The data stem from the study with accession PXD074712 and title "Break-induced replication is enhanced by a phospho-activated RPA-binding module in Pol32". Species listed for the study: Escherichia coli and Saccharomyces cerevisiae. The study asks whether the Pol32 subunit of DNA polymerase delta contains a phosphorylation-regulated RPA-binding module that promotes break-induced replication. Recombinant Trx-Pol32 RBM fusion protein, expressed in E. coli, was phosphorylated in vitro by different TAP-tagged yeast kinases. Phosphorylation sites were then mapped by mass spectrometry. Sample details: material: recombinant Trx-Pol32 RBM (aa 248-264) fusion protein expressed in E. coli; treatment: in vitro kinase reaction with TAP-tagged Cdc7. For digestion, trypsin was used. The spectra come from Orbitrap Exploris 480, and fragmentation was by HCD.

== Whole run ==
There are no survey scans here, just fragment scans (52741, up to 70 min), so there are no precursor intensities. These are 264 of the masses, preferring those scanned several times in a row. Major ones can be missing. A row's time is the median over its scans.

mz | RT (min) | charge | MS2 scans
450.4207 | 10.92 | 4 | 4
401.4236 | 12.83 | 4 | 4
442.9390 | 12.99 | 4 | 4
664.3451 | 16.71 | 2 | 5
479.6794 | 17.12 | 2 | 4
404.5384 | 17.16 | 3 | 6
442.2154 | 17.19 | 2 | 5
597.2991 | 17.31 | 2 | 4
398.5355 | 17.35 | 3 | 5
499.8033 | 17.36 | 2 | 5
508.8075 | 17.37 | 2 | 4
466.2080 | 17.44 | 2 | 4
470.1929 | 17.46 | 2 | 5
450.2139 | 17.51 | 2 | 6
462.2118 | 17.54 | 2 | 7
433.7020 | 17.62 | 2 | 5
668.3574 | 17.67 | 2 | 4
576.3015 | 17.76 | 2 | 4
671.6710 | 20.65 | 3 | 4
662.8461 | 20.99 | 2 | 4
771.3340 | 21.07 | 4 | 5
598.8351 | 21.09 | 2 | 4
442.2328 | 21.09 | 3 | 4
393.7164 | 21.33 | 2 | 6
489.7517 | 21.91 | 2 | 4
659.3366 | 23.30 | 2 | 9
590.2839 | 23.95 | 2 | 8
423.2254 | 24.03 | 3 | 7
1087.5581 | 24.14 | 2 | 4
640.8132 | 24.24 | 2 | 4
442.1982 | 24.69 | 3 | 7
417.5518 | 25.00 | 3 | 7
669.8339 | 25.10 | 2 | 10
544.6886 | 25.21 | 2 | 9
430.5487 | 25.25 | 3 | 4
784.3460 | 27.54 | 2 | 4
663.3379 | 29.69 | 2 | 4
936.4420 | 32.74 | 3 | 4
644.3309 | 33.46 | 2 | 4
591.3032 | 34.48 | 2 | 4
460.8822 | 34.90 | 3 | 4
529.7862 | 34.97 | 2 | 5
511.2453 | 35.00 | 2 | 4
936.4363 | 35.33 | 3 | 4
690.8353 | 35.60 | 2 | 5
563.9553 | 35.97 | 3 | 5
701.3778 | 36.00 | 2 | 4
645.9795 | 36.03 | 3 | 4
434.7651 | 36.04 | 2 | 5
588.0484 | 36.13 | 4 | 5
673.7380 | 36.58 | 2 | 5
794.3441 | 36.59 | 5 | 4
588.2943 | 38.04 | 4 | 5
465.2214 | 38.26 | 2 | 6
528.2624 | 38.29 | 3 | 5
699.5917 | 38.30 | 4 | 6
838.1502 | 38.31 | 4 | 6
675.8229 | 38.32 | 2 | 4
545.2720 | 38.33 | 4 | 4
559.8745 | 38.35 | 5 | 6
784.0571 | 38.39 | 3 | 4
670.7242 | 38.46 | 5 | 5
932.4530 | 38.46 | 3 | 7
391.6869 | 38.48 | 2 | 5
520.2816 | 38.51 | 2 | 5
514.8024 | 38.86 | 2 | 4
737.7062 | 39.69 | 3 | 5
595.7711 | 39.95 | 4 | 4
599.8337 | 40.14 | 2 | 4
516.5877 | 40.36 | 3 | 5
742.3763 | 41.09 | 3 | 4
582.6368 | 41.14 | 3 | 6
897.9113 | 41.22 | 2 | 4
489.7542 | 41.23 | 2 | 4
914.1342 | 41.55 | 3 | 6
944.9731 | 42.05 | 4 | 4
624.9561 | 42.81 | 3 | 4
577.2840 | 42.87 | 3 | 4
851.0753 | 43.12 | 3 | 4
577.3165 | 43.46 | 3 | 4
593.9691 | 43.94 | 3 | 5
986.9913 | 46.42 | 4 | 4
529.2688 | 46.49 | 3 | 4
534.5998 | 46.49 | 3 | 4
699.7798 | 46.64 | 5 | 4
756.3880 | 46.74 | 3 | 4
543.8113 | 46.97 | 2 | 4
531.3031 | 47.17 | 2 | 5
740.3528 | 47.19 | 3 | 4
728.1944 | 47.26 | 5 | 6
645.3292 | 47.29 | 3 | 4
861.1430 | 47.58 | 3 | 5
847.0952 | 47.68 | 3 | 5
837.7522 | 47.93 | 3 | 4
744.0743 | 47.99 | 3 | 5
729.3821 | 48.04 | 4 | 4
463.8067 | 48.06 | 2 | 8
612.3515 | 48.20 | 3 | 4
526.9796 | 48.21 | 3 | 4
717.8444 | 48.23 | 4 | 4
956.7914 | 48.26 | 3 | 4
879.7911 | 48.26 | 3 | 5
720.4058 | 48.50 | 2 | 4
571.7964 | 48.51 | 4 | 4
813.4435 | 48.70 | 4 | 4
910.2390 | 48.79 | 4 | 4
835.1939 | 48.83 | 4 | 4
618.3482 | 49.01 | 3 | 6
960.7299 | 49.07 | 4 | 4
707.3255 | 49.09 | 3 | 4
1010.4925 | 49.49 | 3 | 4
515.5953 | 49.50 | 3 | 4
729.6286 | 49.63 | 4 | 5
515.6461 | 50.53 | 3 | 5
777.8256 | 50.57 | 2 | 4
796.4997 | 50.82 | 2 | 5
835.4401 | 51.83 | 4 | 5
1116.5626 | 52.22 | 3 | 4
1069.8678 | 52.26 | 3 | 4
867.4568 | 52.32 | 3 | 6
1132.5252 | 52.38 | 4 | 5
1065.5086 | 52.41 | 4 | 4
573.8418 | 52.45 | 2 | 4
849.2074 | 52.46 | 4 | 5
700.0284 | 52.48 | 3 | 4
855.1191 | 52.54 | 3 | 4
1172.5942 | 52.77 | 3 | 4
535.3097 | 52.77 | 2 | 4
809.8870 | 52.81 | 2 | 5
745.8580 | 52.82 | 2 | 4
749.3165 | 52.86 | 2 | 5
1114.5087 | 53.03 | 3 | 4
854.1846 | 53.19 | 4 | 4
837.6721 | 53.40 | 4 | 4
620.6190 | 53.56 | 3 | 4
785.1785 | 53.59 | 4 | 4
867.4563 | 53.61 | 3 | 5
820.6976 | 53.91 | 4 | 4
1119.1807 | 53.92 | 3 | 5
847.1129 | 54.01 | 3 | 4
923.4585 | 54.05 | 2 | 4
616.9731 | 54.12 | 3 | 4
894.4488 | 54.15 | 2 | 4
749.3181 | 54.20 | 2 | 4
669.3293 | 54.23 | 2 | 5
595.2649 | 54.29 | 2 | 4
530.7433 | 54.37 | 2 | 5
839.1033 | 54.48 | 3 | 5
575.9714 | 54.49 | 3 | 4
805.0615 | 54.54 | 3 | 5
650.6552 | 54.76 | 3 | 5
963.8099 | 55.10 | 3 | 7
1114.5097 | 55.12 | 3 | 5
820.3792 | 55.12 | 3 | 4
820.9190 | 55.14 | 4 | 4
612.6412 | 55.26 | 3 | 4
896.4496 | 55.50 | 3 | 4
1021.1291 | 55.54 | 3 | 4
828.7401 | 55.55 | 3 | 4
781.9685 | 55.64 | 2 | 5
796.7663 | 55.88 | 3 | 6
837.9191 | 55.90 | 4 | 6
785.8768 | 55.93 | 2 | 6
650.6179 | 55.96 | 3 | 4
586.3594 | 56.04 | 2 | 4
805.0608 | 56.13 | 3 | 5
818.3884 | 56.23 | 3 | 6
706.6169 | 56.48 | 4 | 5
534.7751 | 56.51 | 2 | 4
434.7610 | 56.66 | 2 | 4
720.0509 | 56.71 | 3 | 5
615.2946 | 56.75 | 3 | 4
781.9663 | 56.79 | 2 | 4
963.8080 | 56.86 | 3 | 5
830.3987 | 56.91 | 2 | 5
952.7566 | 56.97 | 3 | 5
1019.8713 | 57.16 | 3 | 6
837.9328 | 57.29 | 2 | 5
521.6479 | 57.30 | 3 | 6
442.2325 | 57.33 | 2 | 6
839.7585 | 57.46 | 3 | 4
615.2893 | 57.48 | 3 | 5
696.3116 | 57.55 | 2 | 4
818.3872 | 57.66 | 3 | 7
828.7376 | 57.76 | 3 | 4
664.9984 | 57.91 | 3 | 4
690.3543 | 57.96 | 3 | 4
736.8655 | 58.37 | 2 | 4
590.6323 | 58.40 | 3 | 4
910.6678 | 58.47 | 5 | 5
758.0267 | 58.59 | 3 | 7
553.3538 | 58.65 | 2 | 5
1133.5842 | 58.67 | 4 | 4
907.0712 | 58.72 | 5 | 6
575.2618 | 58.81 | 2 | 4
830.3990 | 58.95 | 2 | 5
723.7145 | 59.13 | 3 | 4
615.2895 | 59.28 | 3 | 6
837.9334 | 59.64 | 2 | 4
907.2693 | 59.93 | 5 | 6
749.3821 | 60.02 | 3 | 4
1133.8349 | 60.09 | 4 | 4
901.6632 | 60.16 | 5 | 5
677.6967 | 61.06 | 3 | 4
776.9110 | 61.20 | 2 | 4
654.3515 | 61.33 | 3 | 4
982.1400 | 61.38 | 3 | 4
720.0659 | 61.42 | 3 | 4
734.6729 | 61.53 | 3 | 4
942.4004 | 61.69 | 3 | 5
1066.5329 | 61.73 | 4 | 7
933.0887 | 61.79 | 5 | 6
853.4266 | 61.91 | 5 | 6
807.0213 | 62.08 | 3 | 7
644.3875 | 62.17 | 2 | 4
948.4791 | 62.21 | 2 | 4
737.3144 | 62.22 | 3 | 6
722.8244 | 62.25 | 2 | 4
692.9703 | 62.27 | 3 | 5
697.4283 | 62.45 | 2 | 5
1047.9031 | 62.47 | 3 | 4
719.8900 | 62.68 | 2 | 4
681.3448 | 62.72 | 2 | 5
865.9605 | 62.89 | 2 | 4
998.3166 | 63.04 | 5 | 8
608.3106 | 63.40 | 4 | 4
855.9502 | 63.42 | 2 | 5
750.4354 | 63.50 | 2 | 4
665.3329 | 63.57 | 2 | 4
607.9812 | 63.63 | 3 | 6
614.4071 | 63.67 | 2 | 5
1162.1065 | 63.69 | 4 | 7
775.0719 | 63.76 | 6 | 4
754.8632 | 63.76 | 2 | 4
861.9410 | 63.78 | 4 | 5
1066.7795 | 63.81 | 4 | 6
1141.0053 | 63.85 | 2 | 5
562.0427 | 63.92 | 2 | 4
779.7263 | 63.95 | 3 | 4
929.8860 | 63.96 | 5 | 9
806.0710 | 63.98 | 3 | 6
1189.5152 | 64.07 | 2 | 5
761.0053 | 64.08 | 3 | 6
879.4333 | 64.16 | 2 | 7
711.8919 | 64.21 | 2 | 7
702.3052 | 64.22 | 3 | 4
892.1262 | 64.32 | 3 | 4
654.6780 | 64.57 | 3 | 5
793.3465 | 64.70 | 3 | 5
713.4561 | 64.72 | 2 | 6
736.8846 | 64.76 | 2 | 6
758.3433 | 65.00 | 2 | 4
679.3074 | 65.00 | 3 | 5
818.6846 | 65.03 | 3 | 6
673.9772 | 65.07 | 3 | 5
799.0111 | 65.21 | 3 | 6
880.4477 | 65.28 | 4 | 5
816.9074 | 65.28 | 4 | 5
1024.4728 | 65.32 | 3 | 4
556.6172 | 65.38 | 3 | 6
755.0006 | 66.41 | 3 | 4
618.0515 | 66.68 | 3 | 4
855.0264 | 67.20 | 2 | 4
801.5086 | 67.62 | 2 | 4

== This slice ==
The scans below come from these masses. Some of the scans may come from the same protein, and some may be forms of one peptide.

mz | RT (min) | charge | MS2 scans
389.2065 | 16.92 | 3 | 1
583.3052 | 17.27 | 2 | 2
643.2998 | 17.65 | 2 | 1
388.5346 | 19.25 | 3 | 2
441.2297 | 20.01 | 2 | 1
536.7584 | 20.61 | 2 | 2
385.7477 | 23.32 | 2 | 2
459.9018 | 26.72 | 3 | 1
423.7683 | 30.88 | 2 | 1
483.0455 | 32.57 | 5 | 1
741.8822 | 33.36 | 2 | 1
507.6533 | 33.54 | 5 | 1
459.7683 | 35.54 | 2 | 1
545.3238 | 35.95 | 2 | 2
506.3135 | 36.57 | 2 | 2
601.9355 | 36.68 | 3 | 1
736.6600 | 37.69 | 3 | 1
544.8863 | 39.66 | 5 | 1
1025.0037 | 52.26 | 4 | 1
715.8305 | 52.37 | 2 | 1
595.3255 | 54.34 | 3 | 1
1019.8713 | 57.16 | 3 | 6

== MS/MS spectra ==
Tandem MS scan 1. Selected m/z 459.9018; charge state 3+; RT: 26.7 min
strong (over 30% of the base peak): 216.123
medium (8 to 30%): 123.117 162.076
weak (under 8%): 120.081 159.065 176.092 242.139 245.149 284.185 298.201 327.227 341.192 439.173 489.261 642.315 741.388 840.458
Peak labels: 341.192 = y3 +GHK, 642.315 = y6 +SVD, 741.388 = y7 +V, 840.458 = y8 +V, 489.261 = y9 2+ +H
Sequence: VDWHVVSVDGHK
Estimated confidence: 90%

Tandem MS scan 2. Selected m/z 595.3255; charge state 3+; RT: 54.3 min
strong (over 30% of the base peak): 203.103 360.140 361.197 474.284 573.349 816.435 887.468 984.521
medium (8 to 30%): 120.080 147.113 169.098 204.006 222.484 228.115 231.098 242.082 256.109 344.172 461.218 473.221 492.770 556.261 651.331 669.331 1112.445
Peak labels: 361.197 = y2 +WR, 474.284 = y3 +L, 573.349 = y4 +V, 816.435 = y6 +NE, 887.468 = y7 +A, 984.521 = y8 +P, 492.770 = y8 2+, 231.098 = b2 +TE, 360.140 = b3 +E, 473.221 = b4 +L, 344.172 = y2-NH3, 203.103 = a2, 169.098 = int(PA)
Sequence: TEELLTLPANEVLWR
Estimated confidence: 99%

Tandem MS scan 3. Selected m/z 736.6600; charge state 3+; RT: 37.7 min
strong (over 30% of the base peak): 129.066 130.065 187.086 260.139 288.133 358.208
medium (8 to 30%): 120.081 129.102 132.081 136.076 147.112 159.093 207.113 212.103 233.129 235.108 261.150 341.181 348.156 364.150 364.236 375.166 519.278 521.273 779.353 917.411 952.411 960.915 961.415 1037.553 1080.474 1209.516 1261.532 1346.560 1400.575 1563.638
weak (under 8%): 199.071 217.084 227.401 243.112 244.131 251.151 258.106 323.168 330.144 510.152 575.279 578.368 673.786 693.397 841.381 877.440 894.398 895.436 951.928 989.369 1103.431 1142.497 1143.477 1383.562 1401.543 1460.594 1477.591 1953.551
Peak labels: 147.112 = y1 +K, 358.208 = y3 +PN, 521.273 = y4 +Y, 779.353 = y6 +EE, 894.398 = y7 +D, 1080.474 = y8 +W, 1209.516 = y9 +E, 1346.560 = y10 +H, 673.786 = y10 2+, 1460.594 = y11 +N, 917.411 = y14 2+ +PYL, 960.915 = y15 2+ +S, 288.133 = b2 +TW, 375.166 = b3 +S, 129.102 = y1-H2O, 244.131 = y2-NH3, 341.181 = y3-NH3, 951.928 = y15-H2O 2+, 952.411 = y15-NH3 2+, 260.139 = a2, 212.103 = int(PN), 330.144 = int(SPY-H2O), 348.156 = int(SPY), 136.076 = imm Y, 159.093 = imm W, 961.415 = y15 2+ iso1
Sequence: TWSPYLNHEWDEEYPNK
Estimated confidence: 99%

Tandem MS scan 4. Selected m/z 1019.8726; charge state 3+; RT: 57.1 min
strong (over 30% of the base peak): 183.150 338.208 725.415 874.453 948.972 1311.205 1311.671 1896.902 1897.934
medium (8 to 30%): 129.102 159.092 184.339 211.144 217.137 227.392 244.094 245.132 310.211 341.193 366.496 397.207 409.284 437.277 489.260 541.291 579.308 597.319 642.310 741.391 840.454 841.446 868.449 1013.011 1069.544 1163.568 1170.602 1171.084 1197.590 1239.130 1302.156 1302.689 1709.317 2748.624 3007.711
Relative to scan 1, the neutral mass is about 1679.91 Da heavier. Shared peaks include that scan's y3, y6, y7, y8 and y9 2+.
Peak labels: 341.193 = y3 +GHK, 642.310 = y6 +SVD, 741.391 = y7 +V, 840.454 = y8 +V, 489.260 = y9 2+ +H, 1896.902 = y17, 948.972 = y17 2+, 1013.011 = y18 2+ +K, 1069.544 = y19 2+ +L, 1170.602 = y21 2+ +DS, 338.208 = b3 +[Gln->pyro-Glu]-QLI, 437.277 = b4 +V, 129.102 = y1-H2O, 1197.590 = y22-NH3 2+, 1302.156 = y24-H2O 2+, 310.211 = a3, 397.207 = int(PLAD), 159.092 = imm W
Sequence: [Gln->pyro-Glu]-QLIVPLADSLKPGTYTVDWHVVSVDGHK
Estimated confidence: 90%

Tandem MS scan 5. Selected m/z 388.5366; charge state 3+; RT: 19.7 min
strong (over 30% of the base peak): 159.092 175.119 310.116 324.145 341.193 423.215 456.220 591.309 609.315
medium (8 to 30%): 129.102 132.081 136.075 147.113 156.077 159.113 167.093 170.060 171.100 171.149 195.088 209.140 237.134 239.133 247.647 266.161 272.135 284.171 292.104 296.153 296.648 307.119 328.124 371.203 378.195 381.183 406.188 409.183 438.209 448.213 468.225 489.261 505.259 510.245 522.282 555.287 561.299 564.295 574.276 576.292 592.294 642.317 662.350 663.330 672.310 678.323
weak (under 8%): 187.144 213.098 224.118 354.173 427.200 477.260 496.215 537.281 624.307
Compared with scan 1, the neutral mass is about 214.10 Da lighter. Shared peaks include scan 1's y3, y6 and y9 2+.
Peak labels: 147.113 = y1 +K, 284.171 = y2 +H, 341.193 = y3 +G, 171.100 = y3 2+, 456.220 = y4 +D, 555.287 = y5 +V, 642.317 = y6 +S, 489.261 = y9 2+ +HVV, 324.145 = b2 +WH, 423.215 = b3 +V, 522.282 = b4 +V, 609.315 = b5 +S, 129.102 = y1-H2O, 266.161 = y2-H2O, 438.209 = y4-H2O, 537.281 = y5-H2O, 624.307 = y6-H2O, 591.309 = b5-H2O, 296.153 = a2, 167.093 = int(GH-CO), 195.088 = int(GH), 209.140 = int(HV-CO), 237.134 = int(HV), 310.116 = int(DGH), 409.183 = int(VDGH), 159.092 = imm W
Sequence: WHVVSVDGHK
Estimated confidence: 99%

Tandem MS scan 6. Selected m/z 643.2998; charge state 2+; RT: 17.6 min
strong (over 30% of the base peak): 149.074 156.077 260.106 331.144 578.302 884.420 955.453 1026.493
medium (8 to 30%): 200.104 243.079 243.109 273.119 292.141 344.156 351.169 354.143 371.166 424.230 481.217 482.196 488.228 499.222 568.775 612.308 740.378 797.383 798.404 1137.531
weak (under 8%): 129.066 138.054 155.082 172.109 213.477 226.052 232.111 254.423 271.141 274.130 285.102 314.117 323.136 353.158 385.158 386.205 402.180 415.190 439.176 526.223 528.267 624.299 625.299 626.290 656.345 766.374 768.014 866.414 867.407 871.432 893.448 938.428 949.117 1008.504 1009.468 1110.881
Peak labels: 156.077 = y1 +H, 243.109 = y2 +S, 371.166 = y3 +Q, 499.222 = y4 +Q, 612.308 = y5 +L, 740.378 = y6 +Q, 797.383 = y7 +G, 884.420 = y8 +S, 955.453 = y9 +A, 1026.493 = y10 +A, 260.106 = b2 +MQ, 331.144 = b3 +A, 402.180 = b4 +A, 353.158 = y3-H2O, 354.143 = y3-NH3, 481.217 = y4-H2O, 482.196 = y4-NH3, 866.414 = y8-H2O, 867.407 = y8-NH3, 938.428 = y9-NH3, 1009.468 = y10-NH3, 1137.531 = y11-NH3, 568.775 = y11-H2O 2+, 243.079 = b2-NH3, 314.117 = b3-NH3, 385.158 = b4-NH3, 232.111 = a2, 172.109 = int(QA-CO), 200.104 = int(QA), 271.141 = int(QAA), 273.119 = int(SGQ), 344.156 = int(QQS), 386.205 = int(SGQL)
Sequence: MQAASGQLQQSH
Estimated confidence: 99%

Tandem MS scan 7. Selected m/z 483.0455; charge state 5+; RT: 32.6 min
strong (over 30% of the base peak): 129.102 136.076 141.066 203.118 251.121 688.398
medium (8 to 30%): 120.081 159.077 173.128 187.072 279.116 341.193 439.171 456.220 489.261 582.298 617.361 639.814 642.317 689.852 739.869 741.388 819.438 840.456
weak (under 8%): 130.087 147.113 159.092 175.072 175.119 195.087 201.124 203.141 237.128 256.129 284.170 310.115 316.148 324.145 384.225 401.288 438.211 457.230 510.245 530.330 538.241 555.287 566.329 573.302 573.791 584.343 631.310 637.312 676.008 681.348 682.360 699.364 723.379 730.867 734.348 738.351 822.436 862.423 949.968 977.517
Against scan 1, the neutral mass is about 1033.51 Da heavier. The peaks in common include that scan's y3, y6, y7, y8 and y9 2+.
Peak labels: 147.113 = y1 +K, 284.170 = y2 +H, 341.193 = y3 +G, 456.220 = y4 +D, 555.287 = y5 +V, 642.317 = y6 +S, 741.388 = y7 +V, 840.456 = y8 +V, 977.517 = y9 +H, 489.261 = y9 2+, 582.298 = y10 2+ +W, 639.814 = y11 2+ +D, 739.869 = y13 2+ +TV, 187.072 = b2 +AD, 129.102 = y1-H2O, 130.087 = y1-NH3, 438.211 = y4-H2O, 723.379 = y7-H2O, 822.436 = y8-H2O, 573.302 = y10-H2O 2+, 573.791 = y10-NH3 2+, 631.310 = y11-NH3 2+, 730.867 = y13-H2O 2+, 159.077 = a2, 256.129 = int(PGT), 310.115 = int(DGH), 316.148 = int(DSL), 384.225 = int(KPGT), 439.171 = int(DWH), 538.241 = int(VDWH), 136.076 = imm Y, 159.092 = imm W
Sequence: ADSLKPGTYTVDWHVVSVDGHK
Estimated confidence: 99%

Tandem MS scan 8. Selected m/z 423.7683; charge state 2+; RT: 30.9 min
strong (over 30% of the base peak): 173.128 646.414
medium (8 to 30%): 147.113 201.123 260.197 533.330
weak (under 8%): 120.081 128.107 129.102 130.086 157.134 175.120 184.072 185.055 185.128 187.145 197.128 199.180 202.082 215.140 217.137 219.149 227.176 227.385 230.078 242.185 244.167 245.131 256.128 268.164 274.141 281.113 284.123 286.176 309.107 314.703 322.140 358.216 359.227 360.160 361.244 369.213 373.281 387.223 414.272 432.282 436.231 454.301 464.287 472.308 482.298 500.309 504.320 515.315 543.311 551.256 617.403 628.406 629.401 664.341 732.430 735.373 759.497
Peak labels: 147.113 = y1 +K, 260.197 = y2 +L, 361.244 = y3 +T, 432.282 = y4 +A, 533.330 = y5 +T, 646.414 = y6 +L, 759.497 = y7 +L, 201.123 = b2 +SL, 129.102 = y1-H2O, 130.086 = y1-NH3, 242.185 = y2-H2O, 414.272 = y4-H2O, 515.315 = y5-H2O, 628.406 = y6-H2O, 314.703 = y6-H2O 2+, 173.128 = a2, 187.145 = int(LT-CO), 197.128 = int(LT-H2O), 199.180 = int(LL-CO), 215.140 = int(LT), 227.176 = int(LL), 256.128 = int(TAT-H2O), 268.164 = int(LTA-H2O), 274.141 = int(TAT), 286.176 = int(LTA), 387.223 = int(LTAT)
Sequence: SLLTATLK
Estimated confidence: 99%

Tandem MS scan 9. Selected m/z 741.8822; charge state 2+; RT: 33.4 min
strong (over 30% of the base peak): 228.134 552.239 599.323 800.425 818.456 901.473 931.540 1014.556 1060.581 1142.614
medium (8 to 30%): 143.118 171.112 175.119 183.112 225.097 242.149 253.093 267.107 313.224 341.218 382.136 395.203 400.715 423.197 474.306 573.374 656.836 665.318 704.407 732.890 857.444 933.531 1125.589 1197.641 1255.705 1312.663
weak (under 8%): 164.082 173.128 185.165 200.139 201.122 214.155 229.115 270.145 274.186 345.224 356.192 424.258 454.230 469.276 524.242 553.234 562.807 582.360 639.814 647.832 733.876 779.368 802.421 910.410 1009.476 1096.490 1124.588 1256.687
Peak labels: 175.119 = y1 +R, 274.186 = y2 +V, 474.306 = y4 +SL, 573.374 = y5 +V, 704.407 = y6 +M, 818.456 = y7 +N, 931.540 = y8 +I, 1060.581 = y9 +E, 1197.641 = y10 +H, 599.323 = y10 2+, 1312.663 = y11 +D, 656.836 = y11 2+, 171.112 = b2 +AV, 423.197 = b4 +DH, 552.239 = b5 +E, 665.318 = b6 +I, 779.368 = b7 +N, 910.410 = b8 +M, 1009.476 = b9 +V, 647.832 = y11-H2O 2+, 143.118 = a2, 395.203 = a4, 524.242 = a5, 732.890 = parent-H2O 2+, 382.136 = int(DHE)
Sequence: AVDHEINMVSLVR
Estimated confidence: 90%

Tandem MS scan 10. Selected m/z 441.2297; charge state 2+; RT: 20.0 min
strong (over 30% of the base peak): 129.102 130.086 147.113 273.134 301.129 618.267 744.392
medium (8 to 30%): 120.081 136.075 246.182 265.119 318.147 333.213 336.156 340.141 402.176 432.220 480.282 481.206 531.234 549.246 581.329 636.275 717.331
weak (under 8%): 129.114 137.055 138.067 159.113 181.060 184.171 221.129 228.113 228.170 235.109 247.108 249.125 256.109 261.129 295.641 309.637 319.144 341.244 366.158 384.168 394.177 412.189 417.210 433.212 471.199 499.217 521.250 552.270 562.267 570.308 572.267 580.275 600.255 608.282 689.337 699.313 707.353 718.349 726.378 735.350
Peak labels: 147.113 = y1 +K, 246.182 = y2 +V, 333.213 = y3 +S, 480.282 = y4 +F, 581.329 = y5 +T, 744.392 = y6 +Y, 301.129 = b2 +HY, 402.176 = b3 +T, 549.246 = b4 +F, 636.275 = b5 +S, 735.350 = b6 +V, 129.102 = y1-H2O, 130.086 = y1-NH3, 228.170 = y2-H2O, 726.378 = y6-H2O, 384.168 = b3-H2O, 531.234 = b4-H2O, 618.267 = b5-H2O, 309.637 = b5-H2O 2+, 717.331 = b6-H2O, 273.134 = a2, 521.250 = a4, 608.282 = a5, 707.353 = a6, 432.220 = parent-H2O 2+, 221.129 = int(TF-CO), 235.109 = int(FS), 247.108 = int(YT-H2O), 249.125 = int(TF), 265.119 = int(YT), 318.147 = int(TFS-H2O), 336.156 = int(TFS), 394.177 = int(YTF-H2O), 412.189 = int(YTF), 499.217 = int(YTFS), 120.081 = imm F, 136.075 = imm Y
Sequence: HYTFSVK
Estimated confidence: 99%

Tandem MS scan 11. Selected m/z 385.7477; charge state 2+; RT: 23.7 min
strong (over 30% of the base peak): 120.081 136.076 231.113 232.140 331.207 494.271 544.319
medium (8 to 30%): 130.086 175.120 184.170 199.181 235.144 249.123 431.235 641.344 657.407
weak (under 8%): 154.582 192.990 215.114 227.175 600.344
Peak labels: 175.120 = y1 +R, 232.140 = y2 +G, 431.235 = y4 +AQ, 544.319 = y5 +L, 657.407 = y6 +L, 227.175 = b2 +LL, 215.114 = y2-NH3, 199.181 = a2
Sequence: LLLAQGR
Estimated confidence: 99%

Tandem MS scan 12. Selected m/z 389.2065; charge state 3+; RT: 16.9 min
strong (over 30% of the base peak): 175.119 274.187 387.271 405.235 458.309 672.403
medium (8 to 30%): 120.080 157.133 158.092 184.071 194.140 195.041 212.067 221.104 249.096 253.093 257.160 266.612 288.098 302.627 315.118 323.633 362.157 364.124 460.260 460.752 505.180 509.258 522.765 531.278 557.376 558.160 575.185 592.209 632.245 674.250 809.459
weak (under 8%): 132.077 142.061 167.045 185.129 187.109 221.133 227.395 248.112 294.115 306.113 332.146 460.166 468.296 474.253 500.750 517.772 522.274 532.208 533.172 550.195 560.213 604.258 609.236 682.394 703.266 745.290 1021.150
Peak labels: 175.119 = y1 +R, 274.187 = y2 +V, 387.271 = y3 +I, 194.140 = y3 2+, 458.309 = y4 +A, 557.376 = y5 +V, 672.403 = y6 +D, 809.459 = y7 +H, 405.235 = y7 2+, 609.236 = b5, 158.092 = y1-NH3, 257.160 = y2-NH3, 460.260 = y8-H2O 2+, 460.752 = y8-NH3 2+, 517.772 = y9-NH3 2+, 212.067 = b2-NH3, 592.209 = b5-NH3, 157.133 = int(AI-CO), 185.129 = int(AI), 253.093 = int(HD)
Sequence: NNQHDVAIVR
Estimated confidence: 99%

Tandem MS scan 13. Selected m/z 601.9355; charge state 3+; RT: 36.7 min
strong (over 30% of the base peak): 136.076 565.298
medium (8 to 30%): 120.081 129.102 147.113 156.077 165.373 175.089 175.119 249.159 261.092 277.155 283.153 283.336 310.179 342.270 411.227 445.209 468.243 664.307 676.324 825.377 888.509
Peak labels: 147.113 = y1 +K, 310.179 = y2 +Y, 411.227 = y3 +T, 468.243 = y4 +G, 565.298 = y5 +P, 283.153 = y5 2+, 825.377 = y7 +ME, 277.155 = b2 +YL, 664.307 = b5 +LC[Carbamidomethyl]N, 129.102 = y1-H2O, 676.324 = y6-H2O, 249.159 = a2, 261.092 = int(EM), 136.076 = imm Y
Sequence: YLLC[Carbamidomethyl]NADEMEPGTYK
Estimated confidence: 99%

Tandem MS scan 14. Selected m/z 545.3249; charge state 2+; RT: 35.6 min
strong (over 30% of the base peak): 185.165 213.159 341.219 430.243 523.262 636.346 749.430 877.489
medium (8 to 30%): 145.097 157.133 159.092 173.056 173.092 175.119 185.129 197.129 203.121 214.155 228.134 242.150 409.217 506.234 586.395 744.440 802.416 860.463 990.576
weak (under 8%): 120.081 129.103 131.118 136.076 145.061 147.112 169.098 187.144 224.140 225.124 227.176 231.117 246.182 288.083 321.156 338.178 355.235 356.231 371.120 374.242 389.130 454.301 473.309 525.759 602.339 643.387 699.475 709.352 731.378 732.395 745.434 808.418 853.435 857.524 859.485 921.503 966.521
Peak labels: 175.119 = y1 +R, 338.178 = y2 +Y, 409.217 = y3 +A, 523.262 = y4 +N, 636.346 = y5 +I, 749.430 = y6 +L, 877.489 = y7 +Q, 990.576 = y8 +L, 213.159 = b2 +VL, 341.219 = b3 +Q, 454.301 = b4 +L, 321.156 = y2-NH3, 506.234 = y4-NH3, 860.463 = y7-NH3, 185.165 = a2, 214.155 = int(LQ-CO), 227.176 = int(LI), 228.134 = int(IN), 242.150 = int(LQ), 355.235 = int(LQL), 136.076 = imm Y
Sequence: VLQLINAYR
Estimated confidence: 99%

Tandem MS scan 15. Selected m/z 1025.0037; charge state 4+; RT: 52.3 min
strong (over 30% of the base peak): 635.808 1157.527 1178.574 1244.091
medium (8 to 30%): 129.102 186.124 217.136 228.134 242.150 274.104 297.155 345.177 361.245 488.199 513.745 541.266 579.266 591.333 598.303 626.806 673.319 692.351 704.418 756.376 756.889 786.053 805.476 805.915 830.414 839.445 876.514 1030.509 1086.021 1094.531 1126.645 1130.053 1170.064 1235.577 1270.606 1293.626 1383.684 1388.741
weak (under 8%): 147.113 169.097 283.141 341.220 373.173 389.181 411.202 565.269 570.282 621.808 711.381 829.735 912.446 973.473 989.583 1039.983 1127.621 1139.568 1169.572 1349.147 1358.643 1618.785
Peak labels: 147.113 = y1 +K, 361.245 = y3 +TI, 591.333 = y5 +TE, 704.418 = y6 +L, 805.476 = y7 +T, 876.514 = y8 +A, 989.583 = y9 +L, 1126.645 = y10 +H, 1388.741 = y12 +FD, 1618.785 = y14 +DD, 973.473 = y17 2+ +AQQ, 1030.509 = y18 2+ +N, 1094.531 = y19 2+ +Q, 1130.053 = y20 2+ +A, 1178.574 = y21 2+ +P, 786.053 = y21 3+, 1244.091 = y22 2+ +M, 829.735 = y22 3+, 1293.626 = y23 2+ +V, 274.104 = b3 +TGD, 373.173 = b4 +V, 488.199 = b5 +D, 673.319 = b7 +GK, 912.446 = b10 +PAA, 513.745 = b12 2+ +GG, 1157.527 = b13 +M, 579.266 = b13 2+, 1270.606 = b14 +L, 635.808 = b14 2+, 1383.684 = b15 +L, 692.351 = b15 2+, 756.376 = b16 2+ +Q, 805.915 = b17 2+ +V, 1169.572 = b34 3+, 129.102 = y1-H2O, 1086.021 = y19-NH3 2+, 1170.064 = y21-NH3 2+, 1235.577 = y22-NH3 2+, 1349.147 = y24-NH3 2+, 626.806 = b14-H2O 2+, 345.177 = a4, 169.097 = int(PA), 186.124 = int(GK), 228.134 = int(QV), 242.150 = int(LQ), 297.155 = int(PAQ), 341.220 = int(LQV), 411.202 = int(PAQN)
Sequence: TGDVDGKPAAGGMLLQVMPAQNAQQDDFDHLATLTETIK
Estimated confidence: 99%

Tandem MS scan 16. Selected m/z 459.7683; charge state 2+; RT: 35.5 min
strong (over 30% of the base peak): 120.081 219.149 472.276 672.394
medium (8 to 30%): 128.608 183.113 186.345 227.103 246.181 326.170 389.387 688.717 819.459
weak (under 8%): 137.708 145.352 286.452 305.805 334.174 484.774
Peak labels: 246.181 = y2 +VK, 472.276 = y4 +PE, 672.394 = y6 +SL, 819.459 = y7 +F, 334.174 = b3 +VFS, 219.149 = a2, 227.103 = int(PE), 326.170 = int(PEV), 120.081 = imm F
Sequence: VFSLPEVK
Estimated confidence: 98%

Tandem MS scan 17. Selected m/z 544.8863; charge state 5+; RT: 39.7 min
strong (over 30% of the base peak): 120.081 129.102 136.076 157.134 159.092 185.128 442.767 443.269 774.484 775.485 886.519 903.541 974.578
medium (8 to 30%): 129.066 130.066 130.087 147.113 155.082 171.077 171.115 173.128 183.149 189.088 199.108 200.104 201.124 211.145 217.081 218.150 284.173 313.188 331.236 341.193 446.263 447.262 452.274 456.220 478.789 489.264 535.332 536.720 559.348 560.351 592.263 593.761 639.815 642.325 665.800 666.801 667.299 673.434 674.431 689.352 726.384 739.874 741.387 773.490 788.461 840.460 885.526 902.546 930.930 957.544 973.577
Compared with scan 7, the neutral mass is about 309.20 Da heavier. Recurring here: that scan's y3, y4, y6, y7, y8, y9 2+, y11 2+ and y13 2+.
Peak labels: 147.113 = y1 +K, 284.173 = y2 +H, 341.193 = y3 +G, 456.220 = y4 +D, 642.325 = y6 +SV, 741.387 = y7 +V, 840.460 = y8 +V, 489.264 = y9 2+ +H, 639.815 = y11 2+ +DW, 689.352 = y12 2+ +V, 739.874 = y13 2+ +T, 129.102 = y1-H2O, 130.087 = y1-NH3, 903.541 = b9-H2O, 452.274 = b9-H2O 2+, 136.076 = imm Y, 159.092 = imm W
Sequence: VPLADSLKPGTYTVDWHVVSVDGHK
Estimated confidence: 90%

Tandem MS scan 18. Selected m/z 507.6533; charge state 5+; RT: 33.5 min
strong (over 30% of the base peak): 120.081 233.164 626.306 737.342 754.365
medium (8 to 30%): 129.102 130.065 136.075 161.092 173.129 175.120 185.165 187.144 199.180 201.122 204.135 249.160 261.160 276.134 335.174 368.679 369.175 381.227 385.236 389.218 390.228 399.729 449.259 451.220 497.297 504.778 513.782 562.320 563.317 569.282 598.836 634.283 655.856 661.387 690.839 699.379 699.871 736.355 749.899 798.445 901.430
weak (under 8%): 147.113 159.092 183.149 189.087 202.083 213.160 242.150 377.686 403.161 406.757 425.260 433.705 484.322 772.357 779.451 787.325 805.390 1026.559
Peak labels: 175.120 = y1 +R, 425.260 = y3 +HL, 562.320 = y4 +H, 661.387 = y5 +V, 798.445 = y6 +H, 399.729 = y6 2+, 449.259 = y7 2+ +V, 1026.559 = y8 +E, 513.782 = y8 2+, 563.317 = y9 2+ +V, 598.836 = y10 2+ +A, 655.856 = y11 2+ +N, 699.379 = y12 2+ +S, 749.899 = y13 2+ +T, 504.778 = y8-H2O 2+, 249.160 = a2, 403.161 = int(TWD), 136.075 = imm Y, 159.092 = imm W
Sequence: LYTWDEEVTSNAVEVHVHHLR
Estimated confidence: 99%

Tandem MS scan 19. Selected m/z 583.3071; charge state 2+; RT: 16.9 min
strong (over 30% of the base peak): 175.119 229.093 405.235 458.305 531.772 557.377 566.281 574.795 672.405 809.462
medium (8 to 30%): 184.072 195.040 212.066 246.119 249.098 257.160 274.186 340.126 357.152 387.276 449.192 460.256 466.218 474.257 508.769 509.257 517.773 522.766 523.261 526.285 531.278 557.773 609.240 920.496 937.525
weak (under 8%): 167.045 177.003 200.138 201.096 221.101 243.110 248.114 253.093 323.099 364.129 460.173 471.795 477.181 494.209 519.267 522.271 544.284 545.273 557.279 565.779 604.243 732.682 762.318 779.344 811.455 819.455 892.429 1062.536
The same neutral mass as scan 12, in a different charge state and at about the same time. The peaks in common include that scan's y1, y2, y3, y4, y5, y6, y7 and y7 2+.
Peak labels: 175.119 = y1 +R, 274.186 = y2 +V, 387.276 = y3 +I, 458.305 = y4 +A, 557.377 = y5 +V, 672.405 = y6 +D, 809.462 = y7 +H, 405.235 = y7 2+, 937.525 = y8 +Q, 526.285 = y9 2+ +N, 229.093 = b2 +NN, 357.152 = b3 +Q, 494.209 = b4 +H, 609.240 = b5 +D, 779.344 = b7 +VA, 892.429 = b8 +I, 257.160 = y2-NH3, 920.496 = y8-NH3, 460.256 = y8-H2O 2+, 517.773 = y9-NH3 2+, 212.066 = b2-NH3, 340.126 = b3-NH3, 477.181 = b4-NH3, 762.318 = b7-NH3, 201.096 = a2, 466.218 = a4, 574.795 = parent-NH3 2+, 243.110 = int(NQ), 253.093 = int(HD)
Sequence: NNQHDVAIVR
Estimated confidence: 99%

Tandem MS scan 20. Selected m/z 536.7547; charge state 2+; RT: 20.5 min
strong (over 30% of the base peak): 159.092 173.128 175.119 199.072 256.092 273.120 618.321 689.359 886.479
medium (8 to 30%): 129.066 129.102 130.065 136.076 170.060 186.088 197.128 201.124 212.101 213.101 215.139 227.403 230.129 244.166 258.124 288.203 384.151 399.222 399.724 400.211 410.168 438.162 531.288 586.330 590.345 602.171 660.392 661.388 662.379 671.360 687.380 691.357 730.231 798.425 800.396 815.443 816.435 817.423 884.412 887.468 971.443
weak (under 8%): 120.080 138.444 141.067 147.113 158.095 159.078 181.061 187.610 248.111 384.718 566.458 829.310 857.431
Peak labels: 175.119 = y1 +R, 288.203 = y2 +L, 531.288 = y4 +NE, 618.321 = y5 +S, 689.359 = y6 +A, 817.423 = y7 +Q, 199.072 = b2 +TN[Ammonia-loss], 256.092 = b3 +G, 384.151 = b4 +Q, 158.095 = y1-NH3, 800.396 = y7-NH3, 181.061 = b2-H2O, 438.162 = b5-NH3, 141.067 = int(AS-H2O), 159.078 = int(AS), 186.088 = int(GQ), 273.120 = int(ASN)
Sequence: TN[Ammonia-loss]GQASNELR
Estimated confidence: 70%

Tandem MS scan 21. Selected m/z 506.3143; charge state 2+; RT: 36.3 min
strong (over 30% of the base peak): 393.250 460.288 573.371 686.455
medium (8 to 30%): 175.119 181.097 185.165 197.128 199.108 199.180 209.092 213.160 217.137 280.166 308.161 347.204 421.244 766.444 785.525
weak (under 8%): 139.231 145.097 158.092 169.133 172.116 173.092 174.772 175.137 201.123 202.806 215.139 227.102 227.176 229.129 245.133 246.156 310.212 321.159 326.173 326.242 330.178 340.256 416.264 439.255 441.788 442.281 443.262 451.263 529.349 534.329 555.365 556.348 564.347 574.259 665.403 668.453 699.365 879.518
Peak labels: 175.119 = y1 +R, 246.156 = y2 +A, 347.204 = y3 +T, 460.288 = y4 +L, 573.371 = y5 +I, 686.455 = y6 +L, 785.525 = y7 +V, 441.788 = y8 2+ +P, 227.102 = b2 +EP, 326.173 = b3 +V, 439.255 = b4 +L, 158.092 = y1-NH3, 229.129 = y2-NH3, 330.178 = y3-NH3, 442.281 = y4-H2O, 443.262 = y4-NH3, 555.365 = y5-H2O, 556.348 = y5-NH3, 209.092 = b2-H2O, 308.161 = b3-H2O, 421.244 = b4-H2O, 534.329 = b5-H2O, 199.108 = a2, 145.097 = int(TA-CO), 169.133 = int(PV-CO), 173.092 = int(TA), 185.165 = int(VL-CO), 197.128 = int(PV), 199.180 = int(LI-CO), 213.160 = int(VL), 215.139 = int(LT), 227.176 = int(LI), 310.212 = int(PVL), 326.242 = int(VLI), 340.256 = int(LIL)
Sequence: EPVLILTAR
Estimated confidence: 99%
Looks chimeric with: MLTTLIYR [z=2] - 245.133 = b2, 451.263 = y3, 564.347 = y4, 665.403 = y5, 766.444 = y6

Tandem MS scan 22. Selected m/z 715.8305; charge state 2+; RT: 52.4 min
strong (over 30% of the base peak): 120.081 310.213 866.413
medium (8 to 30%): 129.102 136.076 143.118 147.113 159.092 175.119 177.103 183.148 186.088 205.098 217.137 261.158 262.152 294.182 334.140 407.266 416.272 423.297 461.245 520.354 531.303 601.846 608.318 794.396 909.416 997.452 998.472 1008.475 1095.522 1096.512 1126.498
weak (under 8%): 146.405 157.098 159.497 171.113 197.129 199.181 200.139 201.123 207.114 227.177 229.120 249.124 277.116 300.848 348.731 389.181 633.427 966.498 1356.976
Peak labels: 175.119 = y1 +R, 461.245 = y4 +TQG, 608.318 = y5 +F, 794.396 = y6 +W, 909.416 = y7 +D, 1008.475 = y8 +V, 1095.522 = y9 +S, 389.181 = y6-NH3 2+, 120.081 = imm F, 159.092 = imm W
Sequence: MGFSVDWFTQGR
Estimated confidence: 99%

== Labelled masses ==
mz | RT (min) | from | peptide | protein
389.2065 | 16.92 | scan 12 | NNQHDVAIVR | sucA
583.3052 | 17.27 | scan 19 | NNQHDVAIVR | sucA
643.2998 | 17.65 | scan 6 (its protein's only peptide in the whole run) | MQAASGQLQQSH | rpmC (rests on one peptide)
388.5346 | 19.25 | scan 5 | WHVVSVDGHK | yobA
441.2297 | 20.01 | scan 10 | HYTFSVK | yobA
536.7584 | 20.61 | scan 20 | TN[Ammonia-loss]GQASNELR (uncertain) | qseB, if the peptide is right
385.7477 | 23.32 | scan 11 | LLLAQGR | sdaA
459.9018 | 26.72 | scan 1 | VDWHVVSVDGHK | yobA
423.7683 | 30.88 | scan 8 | SLLTATLK | hslO
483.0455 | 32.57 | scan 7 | ADSLKPGTYTVDWHVVSVDGHK | yobA
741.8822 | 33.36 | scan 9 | AVDHEINMVSLVR | nuoF
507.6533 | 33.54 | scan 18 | LYTWDEEVTSNAVEVHVHHLR | qseB
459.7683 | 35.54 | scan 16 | VFSLPEVK | tus
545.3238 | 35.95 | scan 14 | VLQLINAYR | sucA
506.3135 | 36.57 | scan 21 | EPVLILTAR | qseB
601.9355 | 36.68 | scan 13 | YLLC[Carbamidomethyl]NADEMEPGTYK | nuoF
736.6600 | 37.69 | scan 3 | TWSPYLNHEWDEEYPNK | sucA
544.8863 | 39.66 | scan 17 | VPLADSLKPGTYTVDWHVVSVDGHK | yobA
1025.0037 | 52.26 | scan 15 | TGDVDGKPAAGGMLLQVMPAQNAQQDDFDHLATLTETIK | hslO
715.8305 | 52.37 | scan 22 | MGFSVDWFTQGR | qseB
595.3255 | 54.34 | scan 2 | TEELLTLPANEVLWR | hslO
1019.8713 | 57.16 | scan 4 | [Gln->pyro-Glu]-QLIVPLADSLKPGTYTVDWHVVSVDGHK | yobA

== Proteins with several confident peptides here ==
- Scans 1, 4, 5, 7, 10 and 17: 6 peptides of Protein YobA (yobA, P0AA57). These scans cover residues 87-114 and 118-124 of its 124 residues.
- Scans 2, 8 and 15: 3 peptides of 33 kDa chaperonin (hslO, P0A6Y7). These scans cover residues 53-60 and 158-211 of its 292 residues.
- Scans 3, 12, 14 and 19: 3 peptides of 2-oxoglutarate dehydrogenase E1 component (sucA, P0AFG5). These scans cover residues 92-100, 532-548 and 835-844 of its 933 residues.
- Scans 9 and 13: 2 peptides of NADH-quinone oxidoreductase subunit F (nuoF, P31979). These scans cover residues 86-100 and 328-340 of its 445 residues.
- Scans 18, 21 and 22: 3 peptides of Transcriptional regulatory protein QseB (qseB, Q8XBS3). These scans cover residues 23-34, 73-81 and 178-198 of its 219 residues. Scan 20 may belong here too.